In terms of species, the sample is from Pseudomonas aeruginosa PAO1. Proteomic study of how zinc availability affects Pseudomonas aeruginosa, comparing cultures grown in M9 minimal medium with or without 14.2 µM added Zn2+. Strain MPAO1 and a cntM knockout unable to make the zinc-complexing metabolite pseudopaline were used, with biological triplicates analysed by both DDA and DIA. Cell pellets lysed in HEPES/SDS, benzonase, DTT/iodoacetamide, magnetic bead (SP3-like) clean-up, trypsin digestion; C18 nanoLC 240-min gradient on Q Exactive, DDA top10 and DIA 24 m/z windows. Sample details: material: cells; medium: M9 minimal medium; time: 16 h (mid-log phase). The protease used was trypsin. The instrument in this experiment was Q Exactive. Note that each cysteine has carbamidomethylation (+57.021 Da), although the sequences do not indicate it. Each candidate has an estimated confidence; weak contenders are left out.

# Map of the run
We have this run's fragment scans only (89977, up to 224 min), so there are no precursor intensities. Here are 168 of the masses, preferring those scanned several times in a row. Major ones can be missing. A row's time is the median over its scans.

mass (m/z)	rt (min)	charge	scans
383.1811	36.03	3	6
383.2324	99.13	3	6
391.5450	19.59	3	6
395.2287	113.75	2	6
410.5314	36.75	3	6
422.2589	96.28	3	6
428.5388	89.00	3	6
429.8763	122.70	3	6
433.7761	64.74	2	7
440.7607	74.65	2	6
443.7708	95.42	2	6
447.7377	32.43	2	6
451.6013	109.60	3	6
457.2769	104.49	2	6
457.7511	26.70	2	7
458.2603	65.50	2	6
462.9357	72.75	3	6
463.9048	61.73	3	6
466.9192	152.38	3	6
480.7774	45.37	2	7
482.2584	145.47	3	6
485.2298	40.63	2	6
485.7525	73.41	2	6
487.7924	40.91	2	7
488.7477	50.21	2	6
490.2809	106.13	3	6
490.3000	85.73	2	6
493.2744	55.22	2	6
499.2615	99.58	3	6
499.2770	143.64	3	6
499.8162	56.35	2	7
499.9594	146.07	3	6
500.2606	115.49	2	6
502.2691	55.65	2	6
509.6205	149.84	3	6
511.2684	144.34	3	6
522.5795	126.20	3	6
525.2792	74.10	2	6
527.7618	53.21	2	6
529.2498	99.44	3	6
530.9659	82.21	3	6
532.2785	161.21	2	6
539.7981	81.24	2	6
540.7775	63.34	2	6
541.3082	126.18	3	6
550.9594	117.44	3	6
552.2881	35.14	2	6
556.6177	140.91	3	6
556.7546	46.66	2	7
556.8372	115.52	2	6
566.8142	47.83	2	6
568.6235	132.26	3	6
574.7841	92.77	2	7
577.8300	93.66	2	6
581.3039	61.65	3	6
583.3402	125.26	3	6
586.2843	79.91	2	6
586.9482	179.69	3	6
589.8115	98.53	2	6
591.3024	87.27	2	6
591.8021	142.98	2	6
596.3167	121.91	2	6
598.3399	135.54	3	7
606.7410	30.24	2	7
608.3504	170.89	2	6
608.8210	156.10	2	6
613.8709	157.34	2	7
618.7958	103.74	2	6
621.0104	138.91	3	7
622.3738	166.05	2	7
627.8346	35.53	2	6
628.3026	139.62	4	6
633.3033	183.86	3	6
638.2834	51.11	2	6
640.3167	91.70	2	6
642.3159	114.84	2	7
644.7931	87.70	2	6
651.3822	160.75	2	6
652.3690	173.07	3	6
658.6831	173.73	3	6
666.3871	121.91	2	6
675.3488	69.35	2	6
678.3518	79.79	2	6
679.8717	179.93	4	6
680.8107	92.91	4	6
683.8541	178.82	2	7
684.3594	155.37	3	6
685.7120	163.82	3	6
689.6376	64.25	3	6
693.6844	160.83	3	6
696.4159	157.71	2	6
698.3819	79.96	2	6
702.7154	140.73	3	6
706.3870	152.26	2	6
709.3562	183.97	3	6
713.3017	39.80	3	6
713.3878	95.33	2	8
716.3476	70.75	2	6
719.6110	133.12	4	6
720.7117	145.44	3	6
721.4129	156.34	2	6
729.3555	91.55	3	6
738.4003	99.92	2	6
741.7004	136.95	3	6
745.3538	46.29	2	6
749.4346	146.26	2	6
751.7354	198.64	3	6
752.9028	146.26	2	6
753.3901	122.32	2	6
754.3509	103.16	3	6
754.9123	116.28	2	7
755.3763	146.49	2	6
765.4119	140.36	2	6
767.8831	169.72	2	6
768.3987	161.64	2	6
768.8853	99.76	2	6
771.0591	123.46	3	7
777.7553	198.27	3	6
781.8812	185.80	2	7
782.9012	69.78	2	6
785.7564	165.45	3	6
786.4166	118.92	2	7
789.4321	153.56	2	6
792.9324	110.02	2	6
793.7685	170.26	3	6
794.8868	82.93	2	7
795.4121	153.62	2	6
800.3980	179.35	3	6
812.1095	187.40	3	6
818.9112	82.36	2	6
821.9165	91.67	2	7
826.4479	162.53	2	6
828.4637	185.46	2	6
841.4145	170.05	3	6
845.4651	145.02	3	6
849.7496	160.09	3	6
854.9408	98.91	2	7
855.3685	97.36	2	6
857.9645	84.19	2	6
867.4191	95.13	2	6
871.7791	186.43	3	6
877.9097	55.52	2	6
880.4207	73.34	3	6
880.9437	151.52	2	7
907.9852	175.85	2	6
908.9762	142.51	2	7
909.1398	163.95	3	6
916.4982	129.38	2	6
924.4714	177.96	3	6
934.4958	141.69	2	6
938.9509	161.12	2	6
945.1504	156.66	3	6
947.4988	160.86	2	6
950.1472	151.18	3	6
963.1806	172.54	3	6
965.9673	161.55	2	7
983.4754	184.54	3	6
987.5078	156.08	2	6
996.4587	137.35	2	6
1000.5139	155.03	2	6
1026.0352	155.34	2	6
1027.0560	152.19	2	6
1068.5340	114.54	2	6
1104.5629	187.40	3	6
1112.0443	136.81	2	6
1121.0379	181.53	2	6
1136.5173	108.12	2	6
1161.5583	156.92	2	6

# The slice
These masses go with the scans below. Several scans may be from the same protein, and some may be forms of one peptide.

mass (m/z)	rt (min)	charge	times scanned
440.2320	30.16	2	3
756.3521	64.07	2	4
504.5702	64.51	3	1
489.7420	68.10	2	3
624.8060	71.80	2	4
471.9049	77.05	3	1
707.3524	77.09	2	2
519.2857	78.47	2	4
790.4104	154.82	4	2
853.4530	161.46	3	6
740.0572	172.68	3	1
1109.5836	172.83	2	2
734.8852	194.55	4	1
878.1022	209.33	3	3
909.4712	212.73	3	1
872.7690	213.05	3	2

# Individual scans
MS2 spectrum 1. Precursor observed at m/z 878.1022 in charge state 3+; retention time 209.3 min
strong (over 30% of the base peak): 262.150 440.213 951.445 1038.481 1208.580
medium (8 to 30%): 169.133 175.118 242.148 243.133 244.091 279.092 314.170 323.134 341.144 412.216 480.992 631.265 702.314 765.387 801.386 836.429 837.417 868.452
Putative peptide: ENPVPGM(ox)TLDAVLAGLSDAFAGIDSR
ID confidence: 45%
Runners-up: ENPVPGM(ox)TLDAVLAGLSDAFAGLDSR 45%
Assignments for the leading candidate:
- 1038.481: y10
- 262.150: y2
- 1208.580: y12
- 440.213: b4
- 951.445: y9
- 765.387: y7
- 244.091: b2
- 242.148: int(LAG)
- 836.429: y8
- 412.216: a4
- 323.134: b3-18
- 341.144: b3
- 175.118: y1

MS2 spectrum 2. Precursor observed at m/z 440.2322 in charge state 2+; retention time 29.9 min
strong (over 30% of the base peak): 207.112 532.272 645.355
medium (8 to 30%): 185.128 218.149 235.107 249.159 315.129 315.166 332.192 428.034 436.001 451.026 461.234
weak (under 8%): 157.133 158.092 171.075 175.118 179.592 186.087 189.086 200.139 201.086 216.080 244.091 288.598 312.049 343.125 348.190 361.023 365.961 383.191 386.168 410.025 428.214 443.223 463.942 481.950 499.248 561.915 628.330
Putative peptide: AYLAENAK
ID confidence: 99%
Assignments:
- 207.112: a2
- 532.272: y5
- 645.355: y6
- 235.107: b2
- 332.192: y3
- 315.129: int(AEN)
- 461.234: y4
- 315.166: y3-17
- 185.128: int(LA)
- 218.149: y2
- 244.091: int(EN)
- 386.168: int(AENA)
- 428.214: int(LAEN)
- 201.086: int(AE)
- 186.087: int(NA)
- 628.330: y6-17
- 443.223: y4-18
- 348.190: b3
- 158.092: int(NA-28)
- 200.139: y2-18
- 157.133: int(LA-28)

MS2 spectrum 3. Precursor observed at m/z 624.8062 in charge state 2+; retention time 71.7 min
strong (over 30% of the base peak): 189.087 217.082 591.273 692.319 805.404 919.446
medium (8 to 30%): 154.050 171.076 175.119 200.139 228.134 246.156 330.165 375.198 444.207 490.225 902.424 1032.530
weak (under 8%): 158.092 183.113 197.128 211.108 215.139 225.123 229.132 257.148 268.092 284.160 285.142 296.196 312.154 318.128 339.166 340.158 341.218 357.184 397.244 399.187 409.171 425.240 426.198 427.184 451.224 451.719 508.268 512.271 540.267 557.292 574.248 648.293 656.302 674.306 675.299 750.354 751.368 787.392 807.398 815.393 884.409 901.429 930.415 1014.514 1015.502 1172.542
Putative peptide: SELNLTTDEAR
ID confidence: 99%
Assignments:
- 692.319: y6
- 217.082: b2
- 919.446: y8
- 805.404: y7
- 189.087: a2
- 591.273: y5
- 228.134: int(LN)
- 375.198: y3
- 1032.530: y9
- 246.156: y2
- 175.119: y1
- 330.165: b3
- 902.424: y8-17
- 200.139: int(LN-28)
- 490.225: y4
- 444.207: b4
- 1015.502: y9-17
- 427.184: b4-17
- 557.292: b5
- 312.154: b3-18
- 787.392: y7-18
- 229.132: y2-17
- 158.092: y1-17
- 674.306: y6-18
- 215.139: int(LT)
- 357.184: y3-18
- 426.198: b4-18
- 901.429: y8-18
- 341.218: int(LNL)
- 675.299: y6-17
- 540.267: b5-17
- 197.128: int(LT-18)
- 451.224: y8-18(2+)
- 574.248: y5-17
- 451.719: y8-17(2+)
- 1014.514: y9-18
- 318.128: int(TTD)

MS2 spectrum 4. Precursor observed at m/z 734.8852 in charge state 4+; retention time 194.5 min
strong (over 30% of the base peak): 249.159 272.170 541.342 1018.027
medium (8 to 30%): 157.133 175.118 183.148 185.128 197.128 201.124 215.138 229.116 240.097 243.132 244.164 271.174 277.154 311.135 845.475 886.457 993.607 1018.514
Putative peptide: IYEQALALGADVYHFHDPELIPVGLR
ID confidence: 60%
Assignments:
- 541.342: y5
- 249.159: a2
- 1018.027: y18(2+)
- 993.607: y9
- 277.154: b2
- 157.133: int(AL-28)
- 175.118: y1
- 271.174: y5(2+)
- 243.132: int(EL)
- 185.128: int(AL)
- 197.128: int(PV)
- 215.138: int(EL-28)

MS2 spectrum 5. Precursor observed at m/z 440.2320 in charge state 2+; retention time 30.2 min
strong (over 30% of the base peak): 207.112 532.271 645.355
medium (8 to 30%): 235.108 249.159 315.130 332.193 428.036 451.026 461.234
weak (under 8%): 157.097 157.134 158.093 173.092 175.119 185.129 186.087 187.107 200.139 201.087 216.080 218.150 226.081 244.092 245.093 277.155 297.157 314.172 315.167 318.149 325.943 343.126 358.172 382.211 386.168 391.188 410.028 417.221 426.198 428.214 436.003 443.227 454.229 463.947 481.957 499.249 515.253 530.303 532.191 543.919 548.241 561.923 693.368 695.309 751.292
Same precursor as scan 2 and at about the same time. The peaks in common include that scan's b2, y2, y3, y4, y5 and y6.
Putative peptide: AYLAENAK
ID confidence: 99%
Assignments:
- 207.112: a2
- 645.355: y6
- 532.271: y5
- 235.108: b2
- 332.193: y3
- 461.234: y4
- 315.130: int(AEN)
- 249.159: int(YL-28)
- 218.150: y2
- 158.093: int(NA-28)
- 315.167: y3-17
- 185.129: int(LA)
- 443.227: y4-18
- 386.168: int(AENA)
- 157.134: int(LA-28)
- 428.214: int(LAEN)
- 314.172: int(LAE)
- 201.087: int(AE)
- 173.092: int(AE-28)
- 200.139: y2-18
- 226.081: int(EN-18)
- 186.087: int(NA)
- 277.155: int(YL)
- 244.092: int(EN)

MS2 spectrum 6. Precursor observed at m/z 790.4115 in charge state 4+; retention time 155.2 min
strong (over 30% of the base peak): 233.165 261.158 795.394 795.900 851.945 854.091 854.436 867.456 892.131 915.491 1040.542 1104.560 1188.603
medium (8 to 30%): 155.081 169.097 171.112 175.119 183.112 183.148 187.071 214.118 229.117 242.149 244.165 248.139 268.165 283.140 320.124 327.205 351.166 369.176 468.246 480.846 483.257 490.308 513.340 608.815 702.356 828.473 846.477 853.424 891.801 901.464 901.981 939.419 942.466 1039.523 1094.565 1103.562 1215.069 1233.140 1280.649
Putative peptide: EGVTVLPSGLQFEVLSTGEGAKPSREDTVR
ID confidence: 90%
Assignments:
- 892.131: y25(3+) 13C
- 795.900: y15(2+) 13C
- 795.394: y15(2+)
- 851.945: y16(2+)
- 1188.603: y22(2+)
- 854.091: y24(3+)
- 369.176: b4-18
- 175.119: y1
- 891.801: y25(3+)
- 1280.649: y24(2+)
- 942.466: y8-17
- 1103.562: y20(2+)
- 1039.523: y19(2+)
- 901.464: y17(2+)
- 1094.565: y20-18(2+)
- 187.071: b2
- 483.257: int(PSGLQ)
- 468.246: b5-18

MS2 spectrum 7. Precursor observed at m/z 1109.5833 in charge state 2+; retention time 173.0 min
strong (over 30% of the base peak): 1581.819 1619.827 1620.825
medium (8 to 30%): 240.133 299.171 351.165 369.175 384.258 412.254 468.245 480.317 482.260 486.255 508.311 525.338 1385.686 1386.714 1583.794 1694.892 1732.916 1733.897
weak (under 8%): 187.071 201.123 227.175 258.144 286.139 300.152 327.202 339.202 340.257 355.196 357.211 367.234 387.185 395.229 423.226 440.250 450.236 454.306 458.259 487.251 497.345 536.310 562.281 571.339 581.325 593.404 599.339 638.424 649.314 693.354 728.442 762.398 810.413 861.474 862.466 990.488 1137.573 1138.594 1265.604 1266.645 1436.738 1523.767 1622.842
Putative peptide: EGVTVLPSGLQFEVLSTGEGAK
ID confidence: 90%
Assignments:
- 1620.825: y16 13C
- 1619.827: y16
- 369.175: b4-18
- 468.245: b5-18
- 299.171: int(GLQ)
- 1732.916: y17
- 486.255: b5
- 810.413: y16(2+)
- 1137.573: y11
- 649.314: y7
- 201.123: y2-17
- 562.281: y6
- 387.185: b4
- 357.211: int(GVTV)
- 762.398: y8
- 458.259: a5
- 581.325: b6-18
- 286.139: b3
- 599.339: b6
- 258.144: a3
- 355.196: int(LPSG)
- 187.071: b2
- 861.474: y9

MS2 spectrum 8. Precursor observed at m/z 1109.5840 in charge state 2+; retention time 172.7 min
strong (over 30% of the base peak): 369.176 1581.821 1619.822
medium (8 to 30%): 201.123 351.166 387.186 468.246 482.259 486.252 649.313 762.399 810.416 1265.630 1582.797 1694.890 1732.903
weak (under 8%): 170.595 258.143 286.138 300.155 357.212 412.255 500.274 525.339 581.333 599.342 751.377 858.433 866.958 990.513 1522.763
The same precursor as scan 7 and at about the same time. Recurring here: scan 7's b4, b5, b6, y7, y8, y16, y16(2+) and y17.
Putative peptide: EGVTVLPSGLQFEVLSTGEGAK
ID confidence: 90%
Assignments:
- 1619.822: y16
- 369.176: b4-18
- 468.246: b5-18
- 810.416: y16(2+)
- 1732.903: y17
- 649.313: y7
- 201.123: y2-17
- 486.252: b5
- 762.399: y8
- 1265.630: y12
- 387.186: b4
- 1522.763: y15
- 858.433: y17-17(2+)
- 990.513: y10
- 866.958: y17(2+)
- 599.342: b6
- 581.333: b6-18
- 357.212: int(GVTV)
- 286.138: b3
- 258.143: a3

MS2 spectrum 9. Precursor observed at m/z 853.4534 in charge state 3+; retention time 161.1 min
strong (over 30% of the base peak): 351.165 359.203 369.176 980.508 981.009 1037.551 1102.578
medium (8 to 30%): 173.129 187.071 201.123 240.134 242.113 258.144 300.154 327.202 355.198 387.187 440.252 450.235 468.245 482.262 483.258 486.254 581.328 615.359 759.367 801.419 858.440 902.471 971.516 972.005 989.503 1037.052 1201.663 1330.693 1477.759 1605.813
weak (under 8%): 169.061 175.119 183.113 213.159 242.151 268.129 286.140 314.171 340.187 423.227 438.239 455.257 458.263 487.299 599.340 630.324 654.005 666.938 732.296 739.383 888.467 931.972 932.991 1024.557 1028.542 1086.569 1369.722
Compared with scan 8, this peptide measures about 340.18 Da heavier. The peaks in common include that scan's b3, b4, b5 and b6. Shifted by that mass, divided by the ion's charge: scan 8's y7 to 989.503 (y10 here), y8 to 1102.578 (y11 here), y10 to 1330.693 (y13 here), y12 to 1605.813 (y15 here), y16(2+) to 980.508 (y19(2+) here).
Putative peptide: EGVTVLPSGLQFEVLSTGEGAKPSR
ID confidence: 99%
Assignments:
- 981.009: y19(2+) 13C
- 980.508: y19(2+)
- 369.176: b4-18
- 1037.551: y20(2+) 13C
- 359.203: y3
- 1102.578: y11
- 1477.759: y14
- 989.503: y10
- 1037.052: y20(2+)
- 483.258: int(PSGLQ)
- 1201.663: y12
- 468.245: b5-18
- 971.516: y19-18(2+)
- 201.123: int(VT)
- 1330.693: y13
- 187.071: b2
- 801.419: y8
- 387.187: b4
- 242.113: int(PSG)
- 1605.813: y15
- 355.198: int(LPSG)
- 173.129: int(VT-28)
- 615.359: y6
- 258.144: a3
- 581.328: b6-18
- 972.005: y19-17(2+)
- 902.471: y9
- 486.254: b5
- 286.140: b3
- 1028.542: y20-17(2+)
- 630.324: int(PSGLQF)
- 931.972: y18(2+)
- 169.061: b2-18
- 268.129: b3-18
- 458.263: a5
- 487.299: y4
- 213.159: int(VL)
- 599.340: b6
- 175.119: y1
- 888.467: y17(2+)
- 183.113: int(VT-18)
- 242.151: int(LQ)
- 739.383: y14(2+)

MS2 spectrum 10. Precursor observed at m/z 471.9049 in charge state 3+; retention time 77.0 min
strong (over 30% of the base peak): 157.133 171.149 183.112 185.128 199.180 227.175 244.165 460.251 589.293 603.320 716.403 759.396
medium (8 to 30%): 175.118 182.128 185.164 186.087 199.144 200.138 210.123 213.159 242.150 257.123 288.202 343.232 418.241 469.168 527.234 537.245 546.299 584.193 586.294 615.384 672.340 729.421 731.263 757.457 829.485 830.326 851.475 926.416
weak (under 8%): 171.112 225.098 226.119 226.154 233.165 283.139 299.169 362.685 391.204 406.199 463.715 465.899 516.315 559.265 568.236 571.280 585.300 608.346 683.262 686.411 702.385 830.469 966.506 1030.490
Putative peptide: QVIFDSHEDVPK
ID confidence: 99%
Assignments:
- 603.320: b5
- 244.165: y2
- 527.234: b9-18(2+)
- 672.340: b6-18
- 210.123: b2-18
- 200.138: a2
- 469.168: int(DSHE)
- 537.245: y9(2+)
- 586.294: b5-17
- 926.416: y8
- 343.232: y3
- 362.685: y6(2+)
- 465.899: parent-18(3+)
- 463.715: y8(2+)
- 585.300: b5-18
- 406.199: y7(2+)
- 226.154: y2-18

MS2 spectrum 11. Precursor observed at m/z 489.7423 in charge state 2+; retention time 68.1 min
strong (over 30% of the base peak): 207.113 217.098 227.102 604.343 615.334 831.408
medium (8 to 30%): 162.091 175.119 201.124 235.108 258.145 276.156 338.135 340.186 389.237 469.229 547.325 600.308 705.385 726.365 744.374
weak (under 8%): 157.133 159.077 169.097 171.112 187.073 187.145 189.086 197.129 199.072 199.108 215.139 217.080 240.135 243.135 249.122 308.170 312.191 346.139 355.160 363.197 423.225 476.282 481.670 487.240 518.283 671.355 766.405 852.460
Putative peptide: FSEPEIEK
ID confidence: 99%
Assignments:
- 615.334: y5
- 207.113: a2
- 227.102: int(EP)
- 831.408: y7
- 217.098: b2-18
- 389.237: y3
- 340.186: int(PEI)
- 276.156: y2
- 726.365: y6-18
- 258.145: y2-18
- 469.229: int(EPEI)
- 235.108: b2
- 744.374: y6
- 518.283: y4
- 199.108: int(EP-28)
- 199.072: int(SE-18)
- 217.080: int(SE)
- 215.139: int(EI-28)
- 308.170: y5(2+)
- 243.135: int(EI)
- 346.139: b3-18
- 189.086: int(SE-28)

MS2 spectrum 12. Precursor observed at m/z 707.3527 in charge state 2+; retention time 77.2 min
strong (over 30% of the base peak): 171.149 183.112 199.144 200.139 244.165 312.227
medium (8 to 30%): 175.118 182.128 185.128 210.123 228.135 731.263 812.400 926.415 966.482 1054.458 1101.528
Putative peptide: QVIFDSHEDVPK
ID confidence: 90%
Assignments:
- 244.165: y2
- 200.139: a2
- 926.415: y8
- 1054.458: b9-17
- 228.135: b2
- 210.123: b2-18

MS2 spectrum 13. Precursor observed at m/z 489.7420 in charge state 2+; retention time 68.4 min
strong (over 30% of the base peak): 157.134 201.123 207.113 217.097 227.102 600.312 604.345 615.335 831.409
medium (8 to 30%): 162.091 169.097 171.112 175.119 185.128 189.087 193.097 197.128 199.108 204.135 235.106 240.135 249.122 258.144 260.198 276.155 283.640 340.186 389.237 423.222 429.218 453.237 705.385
The same precursor as scan 11 and at about the same time. Shared peaks include scan 11's b2, y2, y3, y5 and y7.
Putative peptide: FSEPEIEK
ID confidence: 99%
Assignments:
- 615.335: y5
- 207.113: a2
- 227.102: int(EP)
- 831.409: y7
- 217.097: b2-18
- 276.155: y2
- 258.144: y2-18
- 389.237: y3
- 235.106: b2
- 340.186: int(PEI)
- 199.108: int(EP-28)

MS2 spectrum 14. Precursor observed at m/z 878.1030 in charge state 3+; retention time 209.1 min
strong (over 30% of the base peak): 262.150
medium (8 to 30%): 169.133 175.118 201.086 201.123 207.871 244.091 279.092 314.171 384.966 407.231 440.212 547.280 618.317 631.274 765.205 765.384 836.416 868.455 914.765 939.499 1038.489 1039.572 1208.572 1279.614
Putative peptide: ENPVPGM(ox)TLDAVLAGLSDAFAGIDSR
ID confidence: 45%
Runners-up: ENPVPGM(ox)TLDAVLAGLSDAFAGLDSR 45%
Assignments for the leading candidate:
- 262.150: y2
- 836.416: y8
- 618.317: y6
- 175.118: y1
- 1038.489: y10
- 765.384: y7
- 631.274: int(PGM(ox)TLD)
- 440.212: b4
- 547.280: y5
- 1279.614: y13
- 244.091: b2
- 201.123: int(LS)

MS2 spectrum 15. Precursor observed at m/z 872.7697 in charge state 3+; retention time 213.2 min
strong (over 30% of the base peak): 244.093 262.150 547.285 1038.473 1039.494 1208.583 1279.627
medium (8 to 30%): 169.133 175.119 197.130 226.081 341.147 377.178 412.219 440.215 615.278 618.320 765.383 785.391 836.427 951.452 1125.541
Putative peptide: ENPVPGMTLDAVLAGLSDAFAGIDSR
ID confidence: 50%
Runners-up: ENPVPGMTLDAVLAGLSDAFAGLDSR 50%
Assignments for the leading candidate:
- 262.150: y2
- 1038.473: y10
- 244.093: b2
- 1208.583: y12
- 1279.627: y13
- 547.285: y5
- 618.320: y6
- 836.427: y8
- 951.452: y9
- 440.215: b4
- 412.219: a4
- 341.147: b3
- 615.278: int(PGMTLD)
- 765.383: y7
- 377.178: y3
- 175.119: y1
- 226.081: b2-18
- 169.133: int(PV-28)
- 197.130: int(PV)

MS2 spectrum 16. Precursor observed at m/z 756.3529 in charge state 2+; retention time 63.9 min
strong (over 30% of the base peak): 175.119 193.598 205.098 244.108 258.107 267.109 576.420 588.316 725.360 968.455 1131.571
Putative peptide: GWNSVNEHGQLDR
ID confidence: 90%
Assignments:
- 968.455: y8
- 244.108: b2
- 175.119: y1
- 588.316: y5
- 267.109: int(EH)

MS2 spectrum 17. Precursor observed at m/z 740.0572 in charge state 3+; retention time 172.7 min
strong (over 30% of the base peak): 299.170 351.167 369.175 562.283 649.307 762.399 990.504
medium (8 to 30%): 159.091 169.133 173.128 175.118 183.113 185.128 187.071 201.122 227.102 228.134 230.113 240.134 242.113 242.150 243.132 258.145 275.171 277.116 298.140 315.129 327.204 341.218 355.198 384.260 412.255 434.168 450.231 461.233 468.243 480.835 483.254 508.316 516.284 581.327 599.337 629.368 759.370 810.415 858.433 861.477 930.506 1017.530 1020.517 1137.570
Same neutral mass as scan 7, at another charge and at about the same time. Shared peaks include that scan's b2, b6, y6, y7, y8, y9, y11 and y16(2+).
Putative peptide: EGVTVLPSGLQFEVLSTGEGAK
ID confidence: 90%
Assignments:
- 649.307: y7
- 762.399: y8
- 369.175: b4-18
- 990.504: y10
- 562.283: y6
- 299.170: int(GLQ)
- 810.415: y16(2+)
- 483.254: int(PSGLQ)
- 1137.570: y11
- 461.233: y5
- 468.243: b5-18
- 861.477: y9
- 275.171: y3
- 187.071: b2
- 581.327: b6-18
- 599.337: b6
- 858.433: y17-17(2+)
- 277.116: int(FE)
- 242.150: int(LQ)
- 355.198: int(LPSG)
- 201.122: y2-17
- 242.113: int(PSG)
- 315.129: int(GEGA)
- 258.145: a3

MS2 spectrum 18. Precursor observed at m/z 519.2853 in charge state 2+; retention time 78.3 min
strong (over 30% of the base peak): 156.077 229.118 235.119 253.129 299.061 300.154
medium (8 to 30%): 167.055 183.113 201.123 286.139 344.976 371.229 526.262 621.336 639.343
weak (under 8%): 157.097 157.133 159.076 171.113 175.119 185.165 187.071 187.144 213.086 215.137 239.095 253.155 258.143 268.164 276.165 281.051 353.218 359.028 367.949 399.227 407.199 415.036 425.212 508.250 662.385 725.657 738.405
Putative peptide: LDAVLTATPH
ID confidence: 99%
Assignments:
- 253.129: y2
- 229.118: b2
- 300.154: b3
- 235.119: y2-18
- 156.077: y1
- 639.343: y6
- 201.123: a2
- 526.262: y5
- 286.139: int(DAV)
- 371.229: a4
- 621.336: y6-18
- 407.199: y4-18
- 425.212: y4
- 171.113: int(AV)
- 738.405: y7
- 187.071: int(DA)
- 508.250: y5-18
- 399.227: b4
- 159.076: int(DA-28)
- 215.137: int(LT)
- 187.144: int(LT-28)

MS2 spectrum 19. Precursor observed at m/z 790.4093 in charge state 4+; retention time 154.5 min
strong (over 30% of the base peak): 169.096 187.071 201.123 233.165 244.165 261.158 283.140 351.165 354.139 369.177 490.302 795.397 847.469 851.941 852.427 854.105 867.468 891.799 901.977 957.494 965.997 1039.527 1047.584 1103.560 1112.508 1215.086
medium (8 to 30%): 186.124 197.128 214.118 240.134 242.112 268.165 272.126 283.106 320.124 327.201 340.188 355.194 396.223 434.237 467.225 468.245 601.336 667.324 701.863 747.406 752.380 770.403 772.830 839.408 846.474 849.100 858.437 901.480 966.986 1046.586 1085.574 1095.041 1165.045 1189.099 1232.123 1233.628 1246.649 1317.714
The same precursor as scan 6. Recurring here: that scan's b2, y15(2+), y16(2+), y17(2+), y19(2+), y20(2+), y24(3+) and y25(3+).
Putative peptide: EGVTVLPSGLQFEVLSTGEGAKPSREDTVR
ID confidence: 90%
Assignments:
- 854.105: y24(3+)
- 795.397: y15(2+)
- 1039.527: y19(2+)
- 891.799: y25(3+)
- 369.177: b4-18
- 965.997: y18(2+)
- 851.941: y16(2+)
- 187.071: b2
- 1103.560: y20(2+)
- 901.480: y17(2+)
- 468.245: b5-18
- 1095.041: y20-17(2+)
- 1232.123: y23(2+)
- 242.112: int(PSG)
Probable second peptide in the scan: FLAEASLVEQPFVK (2+), giving b2 261.158, y4 490.302, y6 747.406, y7 846.474, y9 1046.586

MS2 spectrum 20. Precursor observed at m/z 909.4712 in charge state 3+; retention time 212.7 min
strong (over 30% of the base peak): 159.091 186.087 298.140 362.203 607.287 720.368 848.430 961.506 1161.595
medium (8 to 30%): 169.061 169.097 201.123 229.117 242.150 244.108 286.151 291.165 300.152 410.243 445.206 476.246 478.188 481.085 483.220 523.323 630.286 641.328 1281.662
Putative peptide: GQPAEFPVGGVIAGWVEALQLMNAGSK
ID confidence: 90%
Assignments:
- 159.091: imm W
- 607.287: y6
- 298.140: int(PAE)
- 1161.595: y11
- 848.430: y8
- 186.087: b2
- 362.203: y4
- 720.368: y7
- 961.506: y9
- 483.220: b5
- 641.328: int(PAEFPV)
- 169.061: b2-17
- 476.246: y5
- 229.117: int(VE)
- 445.206: int(PAEF)
- 630.286: b6
- 523.323: int(PVGGVI)
- 169.097: int(PA)
- 242.150: int(LQ)
- 291.165: y3
- 244.108: int(GW)
- 201.123: int(VE-28)

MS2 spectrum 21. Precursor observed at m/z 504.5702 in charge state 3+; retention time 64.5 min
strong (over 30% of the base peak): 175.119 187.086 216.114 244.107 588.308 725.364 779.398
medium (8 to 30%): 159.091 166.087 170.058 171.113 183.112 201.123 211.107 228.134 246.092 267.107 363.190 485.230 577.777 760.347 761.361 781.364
Same neutral mass as scan 16, at another charge. Shared peaks include that scan's b2, y1 and y5.
Putative peptide: GWNSVNEHGQLDR
ID confidence: 90%
Assignments:
- 216.114: a2
- 175.119: y1
- 588.308: y5
- 244.107: b2
- 725.364: y6
- 267.107: int(EH)
- 363.190: y6(2+)
- 577.777: y10(2+)
- 159.091: imm W

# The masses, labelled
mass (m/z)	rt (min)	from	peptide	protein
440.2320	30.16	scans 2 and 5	AYLAENAK	fklB
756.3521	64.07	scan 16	GWNSVNEHGQLDR	wbpH
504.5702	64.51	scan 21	GWNSVNEHGQLDR	wbpH
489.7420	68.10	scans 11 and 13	FSEPEIEK	wbpH
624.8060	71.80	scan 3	SELNLTTDEAR	fklB
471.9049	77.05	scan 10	QVIFDSHEDVPK	wbpH
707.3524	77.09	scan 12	QVIFDSHEDVPK	wbpH
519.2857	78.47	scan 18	LDAVLTATPH	wbpH
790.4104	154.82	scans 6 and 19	EGVTVLPSGLQFEVLSTGEGAKPSREDTVR	fklB
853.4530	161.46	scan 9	EGVTVLPSGLQFEVLSTGEGAKPSR	fklB
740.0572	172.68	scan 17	EGVTVLPSGLQFEVLSTGEGAK	fklB
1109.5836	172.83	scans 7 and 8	EGVTVLPSGLQFEVLSTGEGAK	fklB
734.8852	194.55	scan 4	IYEQALALGADVYHFHDPELIPVGLR (uncertain)	wbpH, if the peptide is right
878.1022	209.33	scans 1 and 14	ENPVPGM(ox)TLDAVLAGLSDAFAGIDSR (I or L uncertain)	fklB
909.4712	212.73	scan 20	GQPAEFPVGGVIAGWVEALQLMNAGSK	fklB
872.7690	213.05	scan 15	ENPVPGMTLDAVLAGLSDAFAGIDSR (I or L uncertain)	fklB

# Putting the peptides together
- Scans 1, 2, 3, 5, 6, 7, 8, 9, 14, 15, 17, 19 and 20: 7 peptides of Peptidyl-prolyl cis-trans isomerase (fklB, Q9HVL2). These scans cover residues 2-12, 27-52, 86-93, 95-124 and 144-170 of its 205 residues.
- Scans 10, 11, 12, 13, 16, 18 and 21: 4 peptides of Probable glycosyltransferase WbpH (wbpH, G3XD85). These scans cover residues 103-114, 145-154, 225-232 and 239-251 of its 373 residues. Scan 4 may belong here too.